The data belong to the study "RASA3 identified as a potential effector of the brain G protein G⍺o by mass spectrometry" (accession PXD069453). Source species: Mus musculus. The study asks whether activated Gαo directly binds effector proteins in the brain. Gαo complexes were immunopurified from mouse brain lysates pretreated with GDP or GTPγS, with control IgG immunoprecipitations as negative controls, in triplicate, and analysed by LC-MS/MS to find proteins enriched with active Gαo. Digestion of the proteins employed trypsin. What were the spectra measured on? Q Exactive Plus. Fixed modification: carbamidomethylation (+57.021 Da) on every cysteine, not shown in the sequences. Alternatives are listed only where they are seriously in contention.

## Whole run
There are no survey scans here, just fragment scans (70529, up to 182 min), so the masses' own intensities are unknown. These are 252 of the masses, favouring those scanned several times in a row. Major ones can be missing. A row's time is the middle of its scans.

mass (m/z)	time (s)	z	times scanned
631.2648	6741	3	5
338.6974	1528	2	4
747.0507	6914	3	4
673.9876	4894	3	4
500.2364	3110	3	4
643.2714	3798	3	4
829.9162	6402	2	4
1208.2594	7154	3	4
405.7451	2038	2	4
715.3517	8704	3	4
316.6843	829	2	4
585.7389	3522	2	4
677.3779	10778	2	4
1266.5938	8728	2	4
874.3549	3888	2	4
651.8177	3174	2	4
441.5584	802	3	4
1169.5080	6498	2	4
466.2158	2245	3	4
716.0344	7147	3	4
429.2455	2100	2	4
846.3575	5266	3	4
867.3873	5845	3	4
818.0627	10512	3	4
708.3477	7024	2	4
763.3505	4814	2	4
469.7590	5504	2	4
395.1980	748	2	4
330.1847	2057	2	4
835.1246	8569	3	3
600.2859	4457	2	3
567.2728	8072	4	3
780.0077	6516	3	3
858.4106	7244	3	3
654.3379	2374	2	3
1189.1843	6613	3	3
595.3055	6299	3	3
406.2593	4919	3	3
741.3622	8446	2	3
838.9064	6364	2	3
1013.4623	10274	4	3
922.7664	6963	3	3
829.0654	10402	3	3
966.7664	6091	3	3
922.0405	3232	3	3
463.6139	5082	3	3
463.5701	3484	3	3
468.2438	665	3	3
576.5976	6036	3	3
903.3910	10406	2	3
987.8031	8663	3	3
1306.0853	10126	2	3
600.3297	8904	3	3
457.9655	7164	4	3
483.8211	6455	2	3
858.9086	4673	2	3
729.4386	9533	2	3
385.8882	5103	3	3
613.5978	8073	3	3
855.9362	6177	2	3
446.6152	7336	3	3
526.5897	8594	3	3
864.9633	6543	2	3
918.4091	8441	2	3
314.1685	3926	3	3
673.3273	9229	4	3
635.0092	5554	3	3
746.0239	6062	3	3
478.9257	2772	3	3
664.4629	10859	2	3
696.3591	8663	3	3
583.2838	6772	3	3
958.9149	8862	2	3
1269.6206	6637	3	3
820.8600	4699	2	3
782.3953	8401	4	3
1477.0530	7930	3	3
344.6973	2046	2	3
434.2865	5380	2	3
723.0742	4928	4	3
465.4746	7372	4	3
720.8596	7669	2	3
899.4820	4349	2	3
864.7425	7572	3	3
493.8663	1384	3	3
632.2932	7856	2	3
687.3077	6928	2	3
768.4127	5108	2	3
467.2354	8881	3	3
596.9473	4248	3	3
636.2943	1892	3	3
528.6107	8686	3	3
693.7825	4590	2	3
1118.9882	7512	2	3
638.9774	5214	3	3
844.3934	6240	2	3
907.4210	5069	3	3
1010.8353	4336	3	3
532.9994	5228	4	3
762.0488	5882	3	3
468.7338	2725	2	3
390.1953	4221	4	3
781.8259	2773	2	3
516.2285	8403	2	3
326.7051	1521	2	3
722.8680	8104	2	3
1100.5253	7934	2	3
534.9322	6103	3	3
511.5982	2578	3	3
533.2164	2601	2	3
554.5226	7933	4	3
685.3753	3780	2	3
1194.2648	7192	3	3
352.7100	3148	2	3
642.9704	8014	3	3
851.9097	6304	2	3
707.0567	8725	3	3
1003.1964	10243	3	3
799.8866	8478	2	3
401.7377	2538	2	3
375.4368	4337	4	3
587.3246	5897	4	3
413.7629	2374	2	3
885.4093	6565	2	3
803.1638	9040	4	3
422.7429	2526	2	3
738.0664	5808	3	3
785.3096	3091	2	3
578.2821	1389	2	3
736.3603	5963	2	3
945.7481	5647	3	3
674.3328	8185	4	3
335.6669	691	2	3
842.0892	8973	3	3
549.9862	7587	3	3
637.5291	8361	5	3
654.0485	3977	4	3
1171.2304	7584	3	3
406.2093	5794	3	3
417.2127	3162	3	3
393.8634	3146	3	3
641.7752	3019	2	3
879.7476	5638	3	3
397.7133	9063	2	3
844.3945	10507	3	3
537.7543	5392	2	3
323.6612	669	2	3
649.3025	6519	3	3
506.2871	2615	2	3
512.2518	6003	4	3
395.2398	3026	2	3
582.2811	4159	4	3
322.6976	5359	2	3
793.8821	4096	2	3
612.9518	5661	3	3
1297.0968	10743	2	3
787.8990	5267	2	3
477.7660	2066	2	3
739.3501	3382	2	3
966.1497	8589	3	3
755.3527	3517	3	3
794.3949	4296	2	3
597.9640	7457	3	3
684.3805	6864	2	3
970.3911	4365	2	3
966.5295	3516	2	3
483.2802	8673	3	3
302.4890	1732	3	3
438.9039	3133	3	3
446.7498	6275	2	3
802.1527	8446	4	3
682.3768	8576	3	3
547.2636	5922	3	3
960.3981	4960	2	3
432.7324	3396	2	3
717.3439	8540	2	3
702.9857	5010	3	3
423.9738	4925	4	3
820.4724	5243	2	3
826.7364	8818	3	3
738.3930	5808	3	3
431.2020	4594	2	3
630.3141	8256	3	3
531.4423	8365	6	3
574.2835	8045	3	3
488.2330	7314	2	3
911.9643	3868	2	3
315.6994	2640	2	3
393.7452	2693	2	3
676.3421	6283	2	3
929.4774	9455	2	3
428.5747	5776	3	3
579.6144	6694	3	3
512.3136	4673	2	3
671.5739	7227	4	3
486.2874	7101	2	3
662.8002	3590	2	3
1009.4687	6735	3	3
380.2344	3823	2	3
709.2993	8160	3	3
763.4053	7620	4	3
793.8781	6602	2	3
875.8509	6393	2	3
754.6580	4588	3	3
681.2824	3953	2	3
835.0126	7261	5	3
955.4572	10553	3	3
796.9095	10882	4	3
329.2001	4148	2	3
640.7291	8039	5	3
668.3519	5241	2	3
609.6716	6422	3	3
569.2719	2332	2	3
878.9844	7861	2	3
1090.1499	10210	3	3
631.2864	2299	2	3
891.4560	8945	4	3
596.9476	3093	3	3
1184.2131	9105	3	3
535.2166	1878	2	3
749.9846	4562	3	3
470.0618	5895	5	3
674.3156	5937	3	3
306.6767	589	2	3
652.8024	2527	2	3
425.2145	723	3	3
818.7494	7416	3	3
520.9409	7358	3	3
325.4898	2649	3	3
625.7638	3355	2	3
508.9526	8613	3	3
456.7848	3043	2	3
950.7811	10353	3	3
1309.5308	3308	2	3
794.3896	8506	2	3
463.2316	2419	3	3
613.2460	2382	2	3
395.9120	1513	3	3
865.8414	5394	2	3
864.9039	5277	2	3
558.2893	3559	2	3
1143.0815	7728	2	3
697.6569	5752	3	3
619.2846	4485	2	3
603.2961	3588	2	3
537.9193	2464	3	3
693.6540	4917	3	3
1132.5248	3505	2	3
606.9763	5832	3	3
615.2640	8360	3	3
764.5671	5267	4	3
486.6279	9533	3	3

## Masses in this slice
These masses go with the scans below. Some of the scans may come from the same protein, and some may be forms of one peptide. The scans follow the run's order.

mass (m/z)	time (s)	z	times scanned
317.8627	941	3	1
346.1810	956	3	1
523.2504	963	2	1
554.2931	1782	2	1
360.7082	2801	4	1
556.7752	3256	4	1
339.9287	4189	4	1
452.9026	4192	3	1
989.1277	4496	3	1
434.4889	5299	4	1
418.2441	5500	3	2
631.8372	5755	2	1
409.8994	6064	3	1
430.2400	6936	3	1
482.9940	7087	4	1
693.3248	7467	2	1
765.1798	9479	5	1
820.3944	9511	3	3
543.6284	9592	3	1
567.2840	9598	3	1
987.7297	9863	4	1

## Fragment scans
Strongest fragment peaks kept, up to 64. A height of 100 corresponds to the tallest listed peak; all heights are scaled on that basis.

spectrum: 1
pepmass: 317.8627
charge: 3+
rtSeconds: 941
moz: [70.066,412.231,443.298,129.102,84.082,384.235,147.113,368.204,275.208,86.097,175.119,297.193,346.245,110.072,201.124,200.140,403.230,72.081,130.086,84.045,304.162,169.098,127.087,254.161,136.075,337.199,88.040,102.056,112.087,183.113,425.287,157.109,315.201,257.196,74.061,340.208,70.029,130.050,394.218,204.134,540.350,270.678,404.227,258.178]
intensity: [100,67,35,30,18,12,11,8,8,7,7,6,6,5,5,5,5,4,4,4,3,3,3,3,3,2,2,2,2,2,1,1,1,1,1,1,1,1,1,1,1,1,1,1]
Assignment: RPTGPPAKK
Probability correct: 99%
Source protein: Allograft inflammatory factor 1 (Aif1, O70200)
Fragment ions:
Imm-P	70.066
b4	412.231
y4	443.298
y1-H2O	129.102
Imm-K-NH3	84.082
a4	384.235
y1	147.113
y2	275.208
int PAK	297.193
y3	346.245
int AK	200.140
y1-NH3	130.086
int PA	169.098
b2	254.161
b3-H2O	337.199
Imm-R-NH3	112.087
y4-H2O	425.287
y2-H2O	257.196
y1²⁺	74.061
b4-H2O	394.218
y5	540.350
y5²⁺	270.678
y2-NH3	258.178

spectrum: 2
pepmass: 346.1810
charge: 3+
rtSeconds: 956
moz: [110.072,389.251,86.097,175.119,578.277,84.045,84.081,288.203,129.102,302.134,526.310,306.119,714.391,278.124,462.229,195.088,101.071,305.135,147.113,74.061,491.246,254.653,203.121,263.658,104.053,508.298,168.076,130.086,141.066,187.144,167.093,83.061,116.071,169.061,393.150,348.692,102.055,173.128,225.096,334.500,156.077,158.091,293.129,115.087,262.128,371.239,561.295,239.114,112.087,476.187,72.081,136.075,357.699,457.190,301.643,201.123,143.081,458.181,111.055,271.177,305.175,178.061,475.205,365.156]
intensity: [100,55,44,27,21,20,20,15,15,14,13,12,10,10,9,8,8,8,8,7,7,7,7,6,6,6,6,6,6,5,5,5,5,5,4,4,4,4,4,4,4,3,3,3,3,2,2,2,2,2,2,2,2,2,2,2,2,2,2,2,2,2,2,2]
Assignment: QGHSTHTLR
Probability correct: 99%
Source protein: F-box/LRR-repeat protein 16 (Fbxl16, A2RT62)
Fragment ions:
Imm-H	110.072
y3	389.251
Imm-L/I	86.097
y1	175.119
Imm-Q-NH3	84.045
y2	288.203
y4	526.310
b3-NH3	306.119
y6	714.391
int GH	195.088
a1	101.071
b3-H2O	305.135
Imm-T	74.061
y4-H2O²⁺	254.653
y4²⁺	263.658
y4-H2O	508.298
b2-H2O	168.076
int GH-CO	167.093
b2-NH3	169.061
b4-NH3	393.150
y6-H2O²⁺	348.692
int HS	225.096
a2	158.091
y3-H2O	371.239
int TH	239.114
Imm-R-NH3	112.087
y6²⁺	357.699
y2-NH3	271.177
y5-H2O²⁺	305.175

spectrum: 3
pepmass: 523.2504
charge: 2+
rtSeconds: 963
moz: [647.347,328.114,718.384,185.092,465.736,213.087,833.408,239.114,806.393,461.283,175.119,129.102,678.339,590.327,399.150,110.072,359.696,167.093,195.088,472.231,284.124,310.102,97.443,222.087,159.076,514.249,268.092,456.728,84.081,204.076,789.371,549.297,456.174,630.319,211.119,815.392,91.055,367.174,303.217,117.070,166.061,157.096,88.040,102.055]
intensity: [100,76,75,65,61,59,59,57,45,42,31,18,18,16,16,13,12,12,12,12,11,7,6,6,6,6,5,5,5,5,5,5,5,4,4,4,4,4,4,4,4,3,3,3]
Assignment: DPDAGEGTKR
Probability correct: 99%
Source protein: DmX-like protein 2 (Dmxl2, Q8BPN8)
Fragment ions:
y6	647.347
b3	328.114
y7	718.384
a2	185.092
y9²⁺	465.736
b2	213.087
y8	833.408
y4	461.283
y1	175.119
y5	590.327
b4	399.150
y7²⁺	359.696
int PDA	284.124
b3-H2O	310.102
int GT	159.076
parent-H2O²⁺	514.249
y9-H2O²⁺	456.728
Imm-K-NH3	84.081
b5	456.174
y6-NH3	630.319
y2	303.217
a1	88.040
Imm-E	102.055

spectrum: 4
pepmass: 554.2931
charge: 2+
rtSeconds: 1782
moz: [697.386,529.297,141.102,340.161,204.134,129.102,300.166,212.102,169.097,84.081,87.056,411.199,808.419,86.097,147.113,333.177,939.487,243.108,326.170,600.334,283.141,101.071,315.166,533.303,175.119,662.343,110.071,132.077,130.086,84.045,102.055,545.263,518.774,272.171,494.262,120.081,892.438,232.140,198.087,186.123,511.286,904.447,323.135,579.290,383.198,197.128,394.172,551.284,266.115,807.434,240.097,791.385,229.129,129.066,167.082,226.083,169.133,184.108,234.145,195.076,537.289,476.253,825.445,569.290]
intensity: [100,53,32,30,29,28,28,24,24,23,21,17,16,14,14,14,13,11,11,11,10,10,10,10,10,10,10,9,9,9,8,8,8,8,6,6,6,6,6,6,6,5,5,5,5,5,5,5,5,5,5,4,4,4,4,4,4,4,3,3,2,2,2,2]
Assignment: APNQPAPVEGK
Probability correct: 99%
Source protein: Reticulon-1 (Rtn1, Q8K0T0)
Fragment ions:
y7	697.386
y5	529.297
a2	141.102
int PNQ	340.161
y2	204.134
y1-H2O	129.102
int PN	212.102
b2	169.097
Imm-K-NH3	84.081
Imm-N	87.056
b4	411.199
y8-NH3	808.419
y1	147.113
y3	333.177
y9	939.487
int NQ	243.108
int PVE	326.170
y6	600.334
b3	283.141
Imm-Q	101.071
y3-H2O	315.166
y1-NH3	130.086
Imm-E-H2O	84.045
Imm-E	102.055
y10²⁺	518.774
int PAPVE	494.262
y2-H2O	186.123
y5-H2O	511.286
b9	904.447
b6	579.290
int PV	197.128
b4-NH3	394.172
int PAPVEG	551.284
b3-NH3	266.115
y8-H2O	807.434
int PV-CO	169.133
int PN-CO	184.108
y8	825.445

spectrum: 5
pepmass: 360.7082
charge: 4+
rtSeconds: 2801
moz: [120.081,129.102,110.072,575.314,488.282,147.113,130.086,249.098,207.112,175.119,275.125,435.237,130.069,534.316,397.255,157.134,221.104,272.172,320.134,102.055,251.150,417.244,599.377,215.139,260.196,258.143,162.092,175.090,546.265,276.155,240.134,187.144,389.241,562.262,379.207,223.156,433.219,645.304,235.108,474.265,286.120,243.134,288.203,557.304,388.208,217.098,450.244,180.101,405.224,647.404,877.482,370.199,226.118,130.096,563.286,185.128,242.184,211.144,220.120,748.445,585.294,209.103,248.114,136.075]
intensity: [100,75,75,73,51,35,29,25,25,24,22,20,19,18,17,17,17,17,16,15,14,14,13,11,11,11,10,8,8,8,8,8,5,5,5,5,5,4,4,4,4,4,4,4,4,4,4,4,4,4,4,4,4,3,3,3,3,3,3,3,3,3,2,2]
Assignment: IQHALETIHHLK
Probability correct: 99%
Source protein: DmX-like protein 2 (Dmxl2, Q8BPN8)
Fragment ions:
y1-H2O	129.102
Imm-H	110.072
y1	147.113
y1-NH3	130.086
y4	534.316
y3	397.255
Imm-E	102.055
y2	260.196
b3	379.207
b4-NH3	433.219
b7-H2O²⁺	388.208
b4	450.244
y5	647.404
y7	877.482
y2-H2O	242.184
y6	748.445

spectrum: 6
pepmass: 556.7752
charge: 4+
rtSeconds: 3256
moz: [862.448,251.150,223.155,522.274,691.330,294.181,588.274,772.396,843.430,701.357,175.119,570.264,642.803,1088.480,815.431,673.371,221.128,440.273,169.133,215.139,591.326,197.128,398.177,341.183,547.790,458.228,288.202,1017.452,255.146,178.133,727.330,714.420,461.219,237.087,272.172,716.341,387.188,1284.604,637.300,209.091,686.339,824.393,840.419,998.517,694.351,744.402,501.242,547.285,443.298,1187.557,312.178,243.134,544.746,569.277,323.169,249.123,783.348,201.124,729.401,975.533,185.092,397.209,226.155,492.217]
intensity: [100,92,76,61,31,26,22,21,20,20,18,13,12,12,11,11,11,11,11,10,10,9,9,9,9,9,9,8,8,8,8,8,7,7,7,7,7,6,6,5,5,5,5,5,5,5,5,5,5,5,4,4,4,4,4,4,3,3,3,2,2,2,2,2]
Assignment: RQSESIAAPPVASEDMDKHR
Probability correct: 99%
Source protein: DmX-like protein 2 (Dmxl2, Q8BPN8)
Fragment ions:
y12²⁺	691.330
b5	588.274
b7	772.396
b8	843.430
b6	701.357
y1	175.119
b5-H2O	570.264
y11²⁺	642.803
y9	1088.480
a8	815.431
y3	440.273
y8	1017.452
y12³⁺	461.219
int VASE	387.188
y11	1284.604
y5	686.339
a7	744.402
b4	501.242
y10	1187.557
y2	312.178
y9²⁺	544.746
y6-H2O	783.348
Probably mixed in: HLPKDPMFK (2+, m/z 556.80): b2 251.150, y2 294.181, y4 522.274, b5 591.326, y5 637.300, y7 862.448, y8 975.533

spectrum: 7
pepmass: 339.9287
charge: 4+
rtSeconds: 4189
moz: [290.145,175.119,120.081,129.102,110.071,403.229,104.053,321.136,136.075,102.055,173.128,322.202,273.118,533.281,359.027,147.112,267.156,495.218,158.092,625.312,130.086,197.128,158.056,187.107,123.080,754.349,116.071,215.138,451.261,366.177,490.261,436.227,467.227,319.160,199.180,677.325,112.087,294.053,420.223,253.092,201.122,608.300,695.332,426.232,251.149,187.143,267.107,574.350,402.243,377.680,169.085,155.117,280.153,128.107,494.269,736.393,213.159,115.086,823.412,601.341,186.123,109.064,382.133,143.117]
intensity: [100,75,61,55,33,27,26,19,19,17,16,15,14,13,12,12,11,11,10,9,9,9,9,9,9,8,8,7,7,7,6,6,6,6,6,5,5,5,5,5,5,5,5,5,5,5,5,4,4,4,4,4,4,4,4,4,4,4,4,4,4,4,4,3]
Assignment: MKLDHELSLDR
Probability correct: 99%
Source protein: DmX-like protein 2 (Dmxl2, Q8BPN8)
Fragment ions:
y2	290.145
y1	175.119
Imm-H	110.071
y3	403.229
Imm-M	104.053
Imm-E	102.055
y2-NH3	273.118
int LDHE	495.218
y1-NH3	158.092
b5	625.312
b6	754.349
int LDH	366.177
y4	490.261
int HELS	467.227
Imm-R-NH3	112.087
b6²⁺	377.680
int KLDH	494.269
int DHE	382.133

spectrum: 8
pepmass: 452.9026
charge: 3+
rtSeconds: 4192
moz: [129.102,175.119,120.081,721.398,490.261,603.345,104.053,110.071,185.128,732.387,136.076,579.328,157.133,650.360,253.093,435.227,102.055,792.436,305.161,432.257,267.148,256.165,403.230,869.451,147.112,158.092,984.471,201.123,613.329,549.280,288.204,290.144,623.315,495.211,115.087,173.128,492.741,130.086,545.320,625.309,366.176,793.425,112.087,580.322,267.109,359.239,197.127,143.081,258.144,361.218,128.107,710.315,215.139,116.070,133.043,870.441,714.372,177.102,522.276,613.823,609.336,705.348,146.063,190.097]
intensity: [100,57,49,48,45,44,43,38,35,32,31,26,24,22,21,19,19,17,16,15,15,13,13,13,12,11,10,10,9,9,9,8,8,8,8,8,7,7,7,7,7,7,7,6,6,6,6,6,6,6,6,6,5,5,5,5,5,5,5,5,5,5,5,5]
Same neutral mass as scan 7, in a different charge state and at about the same time. Recurring here: that scan's b5, y1, y2, y3 and y4.
Assignment: MKLDHELSLDR
Probability correct: 99%
Source protein: DmX-like protein 2 (Dmxl2, Q8BPN8)
Fragment ions:
y1	175.119
y4	490.261
y5	603.345
Imm-M	104.053
Imm-H	110.071
y6	732.387
y7²⁺	435.227
Imm-E	102.055
y3	403.230
y7	869.451
y1-NH3	158.092
y8	984.471
y10²⁺	613.329
y9²⁺	549.280
y2	290.144
y8²⁺	492.741
b5	625.309
int LDH	366.176
Imm-R-NH3	112.087
y6-H2O	714.372

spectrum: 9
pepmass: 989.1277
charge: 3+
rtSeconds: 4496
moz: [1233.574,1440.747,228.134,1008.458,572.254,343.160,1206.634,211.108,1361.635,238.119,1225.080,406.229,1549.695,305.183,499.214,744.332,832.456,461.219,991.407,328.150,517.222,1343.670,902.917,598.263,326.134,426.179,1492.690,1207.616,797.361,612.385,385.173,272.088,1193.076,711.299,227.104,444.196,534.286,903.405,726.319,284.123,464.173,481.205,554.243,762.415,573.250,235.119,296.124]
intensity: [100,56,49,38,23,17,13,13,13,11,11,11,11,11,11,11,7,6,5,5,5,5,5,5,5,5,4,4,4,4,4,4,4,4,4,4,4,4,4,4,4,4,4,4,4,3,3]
Assignment: NLDSSPETSSSM(ox)SSVPHSSSIANLQTASK
Probability correct: 90%
Source protein: DmX-like protein 2 (Dmxl2, Q8BPN8)
Fragment ions:
y14	1440.747
b2	228.134
b3	343.160
y12	1206.634
b2-NH3	211.108
y24²⁺	1225.080
y4	406.229
y3	305.183
b5-H2O	499.214
y8	832.456
int PET	328.150
b5	517.222
y13	1343.670
b3-NH3	326.134
y24-CH4SO²⁺	1193.076
int PE	227.104
y5	534.286
int PH	235.119

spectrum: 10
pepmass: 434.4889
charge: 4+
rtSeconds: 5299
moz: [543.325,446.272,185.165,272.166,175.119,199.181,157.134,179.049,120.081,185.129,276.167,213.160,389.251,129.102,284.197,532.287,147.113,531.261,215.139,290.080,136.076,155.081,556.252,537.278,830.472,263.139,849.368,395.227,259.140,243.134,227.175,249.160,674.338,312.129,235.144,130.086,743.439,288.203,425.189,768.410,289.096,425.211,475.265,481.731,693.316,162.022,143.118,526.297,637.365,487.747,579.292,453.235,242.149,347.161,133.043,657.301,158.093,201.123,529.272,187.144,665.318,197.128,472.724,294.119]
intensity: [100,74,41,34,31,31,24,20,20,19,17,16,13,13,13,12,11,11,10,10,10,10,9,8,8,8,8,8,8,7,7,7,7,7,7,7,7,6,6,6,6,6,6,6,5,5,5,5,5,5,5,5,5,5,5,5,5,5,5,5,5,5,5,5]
Assignment: VLSSHLMHSSLPGLTR
Probability correct: 99%
Source protein: DmX-like protein 2 (Dmxl2, Q8BPN8)
Fragment ions:
y5	543.325
y4	446.272
a2	185.165
y5²⁺	272.166
y1	175.119
y2	276.167
b2	213.160
y3	389.251
b10-H2O²⁺	531.261
int LT	215.139
int PG	155.081
y8	830.472
y2-NH3	259.140
int SSH	312.129
y7	743.439
b7	768.410
int LSSH	425.211
y9-H2O²⁺	475.265
y5-NH3	526.297
b6	637.365
b9-H2O²⁺	487.747
b8²⁺	453.235
y1-NH3	158.093
int LS	201.123
int LT-CO	187.144
int LT-H2O	197.128
int SSH-H2O	294.119

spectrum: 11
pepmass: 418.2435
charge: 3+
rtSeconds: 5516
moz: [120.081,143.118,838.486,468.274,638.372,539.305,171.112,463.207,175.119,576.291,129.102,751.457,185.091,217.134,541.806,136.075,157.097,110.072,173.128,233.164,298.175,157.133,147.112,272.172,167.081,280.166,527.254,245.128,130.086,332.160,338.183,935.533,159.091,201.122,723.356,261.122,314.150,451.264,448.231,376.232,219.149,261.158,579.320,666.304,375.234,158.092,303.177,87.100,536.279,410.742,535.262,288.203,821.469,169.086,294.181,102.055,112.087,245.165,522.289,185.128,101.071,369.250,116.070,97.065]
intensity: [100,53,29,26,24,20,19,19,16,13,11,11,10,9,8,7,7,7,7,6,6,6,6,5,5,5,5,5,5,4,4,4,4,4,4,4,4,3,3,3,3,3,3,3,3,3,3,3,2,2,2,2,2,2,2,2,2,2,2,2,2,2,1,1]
Assignment: none found

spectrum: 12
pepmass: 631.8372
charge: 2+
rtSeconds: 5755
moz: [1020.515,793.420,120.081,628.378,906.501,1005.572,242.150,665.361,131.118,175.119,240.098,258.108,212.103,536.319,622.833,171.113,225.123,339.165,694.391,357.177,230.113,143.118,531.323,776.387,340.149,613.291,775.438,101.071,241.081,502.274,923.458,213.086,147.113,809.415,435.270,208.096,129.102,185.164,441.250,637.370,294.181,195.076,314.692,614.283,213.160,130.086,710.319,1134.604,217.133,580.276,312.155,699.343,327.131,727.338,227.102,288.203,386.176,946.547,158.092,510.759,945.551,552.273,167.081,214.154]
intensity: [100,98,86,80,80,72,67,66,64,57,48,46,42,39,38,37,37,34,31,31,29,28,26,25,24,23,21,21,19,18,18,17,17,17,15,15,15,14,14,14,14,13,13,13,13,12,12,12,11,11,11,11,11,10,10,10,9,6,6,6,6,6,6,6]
Assignment: QEVLQETFIR
Probability correct: 90%
Source protein: DmX-like protein 2 (Dmxl2, Q8BPN8)
Fragment ions:
y6	793.420
Imm-F	120.081
y7	906.501
y8	1005.572
int LQ	242.150
y5	665.361
y1	175.119
b2-H2O	240.098
b2	258.108
y4	536.319
parent-H2O²⁺	622.833
b3-H2O	339.165
b3	357.177
a2	230.113
y6-NH3	776.387
b3-NH3	340.149
a1	101.071
b2-NH3	241.081
y3	435.270
int VL-CO	185.164
int VL	213.160
y9	1134.604
y2	288.203
y1-NH3	158.092
int LQ-CO	214.154

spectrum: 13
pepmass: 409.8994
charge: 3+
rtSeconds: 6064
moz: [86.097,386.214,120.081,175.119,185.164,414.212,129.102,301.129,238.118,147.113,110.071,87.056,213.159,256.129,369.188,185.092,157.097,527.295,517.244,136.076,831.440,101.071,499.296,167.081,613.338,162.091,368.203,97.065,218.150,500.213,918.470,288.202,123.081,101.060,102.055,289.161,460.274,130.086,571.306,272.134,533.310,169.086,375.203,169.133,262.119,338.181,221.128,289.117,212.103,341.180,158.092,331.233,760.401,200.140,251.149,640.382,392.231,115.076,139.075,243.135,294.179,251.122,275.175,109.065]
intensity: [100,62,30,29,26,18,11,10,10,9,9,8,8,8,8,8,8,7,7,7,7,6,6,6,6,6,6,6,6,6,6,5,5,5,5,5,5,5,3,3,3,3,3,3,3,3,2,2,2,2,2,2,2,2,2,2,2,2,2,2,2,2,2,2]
Assignment: VLPSAFNIPNR
Probability correct: 99%
Source protein: DmX-like protein 2 (Dmxl2, Q8BPN8)
Fragment ions:
Imm-L/I	86.097
y3	386.214
Imm-F	120.081
y1	175.119
a2	185.164
int PSA-H2O	238.118
Imm-N	87.056
b2	213.159
int PSA	256.129
y3-NH3	369.188
int PS	185.092
int PS-CO	157.097
y7	831.440
y4	499.296
int PS-H2O	167.081
y5	613.338
y3-H2O	368.203
y8	918.470
y2	289.161
y2-NH3	272.134
int FNI	375.203
int FN	262.119
int PN	212.103
y1-NH3	158.092
y6	760.401

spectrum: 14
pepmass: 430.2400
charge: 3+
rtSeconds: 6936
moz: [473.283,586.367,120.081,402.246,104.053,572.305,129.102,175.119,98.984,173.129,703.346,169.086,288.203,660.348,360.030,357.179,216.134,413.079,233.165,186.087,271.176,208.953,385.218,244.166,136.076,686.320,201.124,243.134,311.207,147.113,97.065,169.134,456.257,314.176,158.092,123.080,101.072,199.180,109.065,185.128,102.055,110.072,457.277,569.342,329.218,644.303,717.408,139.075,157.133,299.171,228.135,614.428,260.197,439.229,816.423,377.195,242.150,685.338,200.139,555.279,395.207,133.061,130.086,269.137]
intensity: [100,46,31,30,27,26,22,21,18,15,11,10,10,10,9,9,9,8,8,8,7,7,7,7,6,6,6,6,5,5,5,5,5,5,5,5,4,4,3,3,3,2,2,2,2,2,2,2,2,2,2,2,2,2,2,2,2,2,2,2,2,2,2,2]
Assignment: SKLQDMLANLR
Probability correct: 98%
Source protein: Striatin (Strn, O55106)
Fragment ions:
y4	473.283
y5	586.367
y3	402.246
Imm-M	104.053
b5	572.305
y1	175.119
b6	703.346
y2	288.203
int LQD	357.179
b2	216.134
int AN	186.087
y2-NH3	271.176
y3-NH3	385.218
b6-NH3	686.320
b3-H2O	311.207
y4-NH3	456.257
y1-NH3	158.092
Imm-Q	101.072
int LA	185.128
b4	457.277
y5-NH3	569.342
b3	329.218
y6	717.408
int LA-CO	157.133
int LAN	299.171
int NL	228.135
b7	816.423
int LQ	242.150
b6-H2O	685.338
int NL-CO	200.139
b5-NH3	555.279

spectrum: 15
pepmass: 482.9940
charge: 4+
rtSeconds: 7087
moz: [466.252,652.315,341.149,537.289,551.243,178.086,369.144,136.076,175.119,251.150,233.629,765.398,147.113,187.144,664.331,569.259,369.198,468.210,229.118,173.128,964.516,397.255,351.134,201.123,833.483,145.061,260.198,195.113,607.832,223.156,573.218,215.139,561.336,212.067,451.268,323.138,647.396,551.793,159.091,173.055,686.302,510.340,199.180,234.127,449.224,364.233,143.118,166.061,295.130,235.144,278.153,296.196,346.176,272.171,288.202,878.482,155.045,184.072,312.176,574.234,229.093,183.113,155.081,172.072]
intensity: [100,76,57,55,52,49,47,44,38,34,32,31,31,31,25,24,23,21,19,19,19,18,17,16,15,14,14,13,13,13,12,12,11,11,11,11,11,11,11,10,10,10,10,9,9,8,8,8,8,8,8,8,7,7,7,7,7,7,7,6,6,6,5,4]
Assignment: DGNNNSILHMWHLHLK
Probability correct: 90%
Source protein: DmX-like protein 2 (Dmxl2, Q8BPN8)
Fragment ions:
y1	147.113
y7	964.516
y3	397.255
y6	833.483
a2	145.061
y2	260.198
y9²⁺	607.832
y5	647.396
Imm-W	159.091
b2	173.055
y4	510.340
b2-H2O	155.045

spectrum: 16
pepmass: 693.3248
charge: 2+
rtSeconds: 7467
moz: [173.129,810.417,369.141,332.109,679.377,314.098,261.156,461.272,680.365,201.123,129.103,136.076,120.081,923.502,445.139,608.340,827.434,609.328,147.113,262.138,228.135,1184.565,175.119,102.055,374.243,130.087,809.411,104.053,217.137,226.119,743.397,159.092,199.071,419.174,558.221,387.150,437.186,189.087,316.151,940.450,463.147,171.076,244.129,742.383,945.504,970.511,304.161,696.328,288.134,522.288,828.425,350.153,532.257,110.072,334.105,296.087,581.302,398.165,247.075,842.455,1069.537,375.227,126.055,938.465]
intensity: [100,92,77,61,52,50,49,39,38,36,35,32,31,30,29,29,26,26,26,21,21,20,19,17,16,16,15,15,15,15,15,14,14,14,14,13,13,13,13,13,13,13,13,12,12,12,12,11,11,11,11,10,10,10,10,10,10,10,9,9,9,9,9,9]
Assignment: ESDMIMAFSINK
Probability correct: 99%
Source protein: DmX-like protein 2 (Dmxl2, Q8BPN8)
Fragment ions:
int SI-CO	173.129
y7	810.417
b3	332.109
y6	679.377
b3-H2O	314.098
y2	261.156
y4	461.272
int SI	201.123
y1-H2O	129.103
Imm-F	120.081
y8	923.502
b4-H2O	445.139
y5	608.340
y1	147.113
int IN	228.135
a1	102.055
y3	374.243
y1-NH3	130.087
Imm-M	104.053
b2-H2O	199.071
b5-H2O	558.221
int MAFS	437.186
a2	189.087
b4	463.147
y2-NH3	244.129
int MAF	350.153
int SDM	334.105
int DM	247.075

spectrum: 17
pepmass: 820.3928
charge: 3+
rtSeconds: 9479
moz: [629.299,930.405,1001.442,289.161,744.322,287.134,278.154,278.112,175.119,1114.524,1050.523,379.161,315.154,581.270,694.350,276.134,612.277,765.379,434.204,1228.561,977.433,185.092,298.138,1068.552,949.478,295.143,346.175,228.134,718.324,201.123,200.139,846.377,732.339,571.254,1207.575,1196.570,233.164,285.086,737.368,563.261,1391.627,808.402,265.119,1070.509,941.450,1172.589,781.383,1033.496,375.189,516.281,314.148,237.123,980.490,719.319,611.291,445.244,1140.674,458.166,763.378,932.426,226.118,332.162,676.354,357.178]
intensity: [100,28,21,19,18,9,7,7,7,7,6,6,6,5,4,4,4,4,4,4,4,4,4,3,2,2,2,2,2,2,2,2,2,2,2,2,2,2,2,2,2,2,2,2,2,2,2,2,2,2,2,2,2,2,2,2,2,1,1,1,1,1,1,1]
Assignment: TGQFFLSSVTYNLAWDPQDNR
Probability correct: 99%
Source protein: DmX-like protein 2 (Dmxl2, Q8BPN8)
Fragment ions:
y5	629.299
y7	930.405
y8	1001.442
y2	289.161
y6	744.322
b3	287.134
int YN	278.112
y1	175.119
y9	1114.524
b10-H2O	1050.523
int TYN	379.161
y5²⁺	315.154
b5	581.270
b6	694.350
int QF	276.134
y5-NH3	612.277
b4	434.204
y10	1228.561
b9-H2O	949.478
int FF	295.143
int NL	228.134
int LS	201.123
int NL-CO	200.139
b5-H2O	563.261
y11	1391.627
int TY	265.119
b7	781.383
int SSVT	375.189
int TY-CO	237.123
y5-H2O	611.291
b7-H2O	763.378
int PQ	226.118
b6-H2O	676.354

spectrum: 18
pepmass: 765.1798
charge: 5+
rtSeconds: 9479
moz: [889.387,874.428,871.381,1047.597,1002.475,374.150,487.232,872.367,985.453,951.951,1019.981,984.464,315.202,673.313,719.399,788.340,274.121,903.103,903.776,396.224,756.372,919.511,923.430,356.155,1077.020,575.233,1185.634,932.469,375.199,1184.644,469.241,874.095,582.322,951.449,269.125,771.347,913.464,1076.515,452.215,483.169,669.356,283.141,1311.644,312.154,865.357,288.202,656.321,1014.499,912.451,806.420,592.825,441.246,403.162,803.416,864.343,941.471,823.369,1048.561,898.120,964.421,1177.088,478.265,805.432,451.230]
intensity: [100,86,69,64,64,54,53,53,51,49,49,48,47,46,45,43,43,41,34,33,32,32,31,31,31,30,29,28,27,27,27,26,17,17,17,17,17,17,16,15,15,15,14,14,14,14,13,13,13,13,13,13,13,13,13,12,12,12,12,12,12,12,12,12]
Assignment: NVCLWDTLISPGNSLIHGFTCHDHGATVLQYAPK
Probability correct: 99%
Source protein: DmX-like protein 2 (Dmxl2, Q8BPN8)
Fragment ions:
b7	889.387
b7-H2O	871.381
b8	1002.475
b3	374.150
b4	487.232
b7-NH3	872.367
b8-NH3	985.453
y18²⁺	1019.981
b8-H2O	984.464
y3	315.202
b5	673.313
y6	719.399
b6	788.340
int CL	274.121
y25³⁺	903.103
int SPGN	356.155
y19²⁺ M+1	1077.020
y11	1184.644
int PGNSL	469.241
y24³⁺	874.095
int PGNSLI	582.322
y17²⁺	951.449
int PGN	269.125
y19²⁺	1076.515
y11²⁺	592.825
int WDT	403.162
y4	478.265

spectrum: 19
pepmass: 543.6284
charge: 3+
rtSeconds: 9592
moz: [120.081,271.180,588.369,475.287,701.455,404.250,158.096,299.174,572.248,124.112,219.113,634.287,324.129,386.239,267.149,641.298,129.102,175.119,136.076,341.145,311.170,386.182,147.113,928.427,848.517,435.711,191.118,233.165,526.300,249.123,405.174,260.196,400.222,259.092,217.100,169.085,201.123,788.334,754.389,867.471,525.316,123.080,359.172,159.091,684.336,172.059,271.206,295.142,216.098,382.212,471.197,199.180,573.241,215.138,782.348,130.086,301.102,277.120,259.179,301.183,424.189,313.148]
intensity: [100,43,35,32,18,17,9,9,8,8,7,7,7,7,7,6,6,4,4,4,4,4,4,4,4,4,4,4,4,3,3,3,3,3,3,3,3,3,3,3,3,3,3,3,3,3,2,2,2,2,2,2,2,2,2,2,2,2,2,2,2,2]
Assignment: FEQSAAFFLLAGSLK
Probability correct: 99%
Source protein: DmX-like protein 2 (Dmxl2, Q8BPN8)
Fragment ions:
Imm-F	120.081
y6	588.369
y5	475.287
y7	701.455
y4	404.250
int AF	219.113
b6	634.287
y4-H2O	386.239
int FF-CO	267.149
y1-H2O	129.102
y1	147.113
b8	928.427
y8	848.517
int AF-CO	191.118
a2	249.123
b3	405.174
y2	260.196
int SL	201.123
int FF	295.142
int QS	216.098
y1-NH3	130.086
b2	277.120

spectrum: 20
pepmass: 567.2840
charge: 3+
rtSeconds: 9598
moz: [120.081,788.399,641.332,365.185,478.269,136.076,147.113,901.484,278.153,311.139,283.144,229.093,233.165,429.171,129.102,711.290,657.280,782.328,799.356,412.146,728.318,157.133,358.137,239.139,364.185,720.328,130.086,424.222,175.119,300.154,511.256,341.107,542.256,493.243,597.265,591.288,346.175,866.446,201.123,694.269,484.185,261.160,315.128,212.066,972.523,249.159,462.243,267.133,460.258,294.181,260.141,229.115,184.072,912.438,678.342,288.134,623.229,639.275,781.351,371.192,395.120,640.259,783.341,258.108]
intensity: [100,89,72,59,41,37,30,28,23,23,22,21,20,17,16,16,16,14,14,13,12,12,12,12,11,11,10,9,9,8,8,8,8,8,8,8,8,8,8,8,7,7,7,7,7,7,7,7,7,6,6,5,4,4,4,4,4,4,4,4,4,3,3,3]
Assignment: NNEALDAALFYLSMK
Probability correct: 99%
Source protein: DmX-like protein 2 (Dmxl2, Q8BPN8)
Fragment ions:
Imm-F	120.081
y6	788.399
y5	641.332
y3	365.185
y4	478.269
Imm-Y	136.076
y1	147.113
y7	901.484
y2	278.153
int FY	311.139
int FY-CO	283.144
b2	229.093
int LF-CO	233.165
b4	429.171
y1-H2O	129.102
b7-NH3	711.290
b6	657.280
b8-NH3	782.328
b8	799.356
b4-NH3	412.146
b7	728.318
b3	358.137
int YLS	364.185
y1-NH3	130.086
int LFY	424.222
int ALD	300.154
int FYLS	511.256
b3-NH3	341.107
b5	542.256
int YLS-H2O	346.175
int LS	201.123
int LF	261.160
int NEA	315.128
b2-NH3	212.066
y8	972.523
y4-H2O	460.258
y2-H2O	260.141
b9	912.438
b6-H2O	639.275
b8-H2O	781.351
int ALDA	371.192
b6-NH3	640.259
int DAA	258.108

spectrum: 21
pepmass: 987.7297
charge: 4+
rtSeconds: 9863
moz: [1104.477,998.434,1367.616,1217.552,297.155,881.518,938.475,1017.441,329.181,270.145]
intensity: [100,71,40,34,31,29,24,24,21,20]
Assignment: TESIEEHATPNSAPAQWPGVSSLINLLSSAQDEDQPK picked at isotope +1
Probability correct: 55%
Source protein: DmX-like protein 2 (Dmxl2, Q8BPN8), if the peptide is right
Fragment ions:
y10	1104.477
b9	998.434
b13	1367.616
y11	1217.552
int PAQ	297.155
y9	1017.441
int ATP	270.145

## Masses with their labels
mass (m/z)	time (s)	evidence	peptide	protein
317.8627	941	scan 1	RPTGPPAKK	Aif1
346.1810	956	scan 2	QGHSTHTLR	Fbxl16
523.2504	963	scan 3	DPDAGEGTKR	Dmxl2
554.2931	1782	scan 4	APNQPAPVEGK	Rtn1
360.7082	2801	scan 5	IQHALETIHHLK	Dmxl2
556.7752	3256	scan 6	RQSESIAAPPVASEDMDKHR	Dmxl2
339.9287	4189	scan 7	MKLDHELSLDR	Dmxl2
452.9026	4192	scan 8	MKLDHELSLDR	Dmxl2
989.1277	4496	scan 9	NLDSSPETSSSM(ox)SSVPHSSSIANLQTASK	Dmxl2
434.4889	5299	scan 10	VLSSHLMHSSLPGLTR	Dmxl2
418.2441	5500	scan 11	unknown	-
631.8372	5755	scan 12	QEVLQETFIR	Dmxl2
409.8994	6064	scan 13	VLPSAFNIPNR	Dmxl2
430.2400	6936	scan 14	SKLQDMLANLR	Strn
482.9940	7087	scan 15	DGNNNSILHMWHLHLK	Dmxl2
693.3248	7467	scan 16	ESDMIMAFSINK	Dmxl2
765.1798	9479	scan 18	NVCLWDTLISPGNSLIHGFTCHDHGATVLQYAPK	Dmxl2
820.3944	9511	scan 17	TGQFFLSSVTYNLAWDPQDNR	Dmxl2
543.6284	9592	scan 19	FEQSAAFFLLAGSLK	Dmxl2
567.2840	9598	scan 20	NNEALDAALFYLSMK	Dmxl2
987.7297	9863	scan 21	TESIEEHATPNSAPAQWPGVSSLINLLSSAQDEDQPK picked at isotope +1 (uncertain)	Dmxl2, if the peptide is right

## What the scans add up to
- Scans 3, 5, 6, 7, 8, 9, 10, 12, 13, 15, 16, 17, 18, 19 and 20: 14 peptides of DmX-like protein 2 (Dmxl2, Q8BPN8). These scans cover residues 104-124, 305-316, 444-454, 901-916, 942-970, 1383-1392, 1512-1527, 1659-1673, 1720-1734, 2392-2411, 2617-2626, 2655-2666, 2874-2907 and 3017-3027 of its 3032 residues. Scan 21 may belong here too.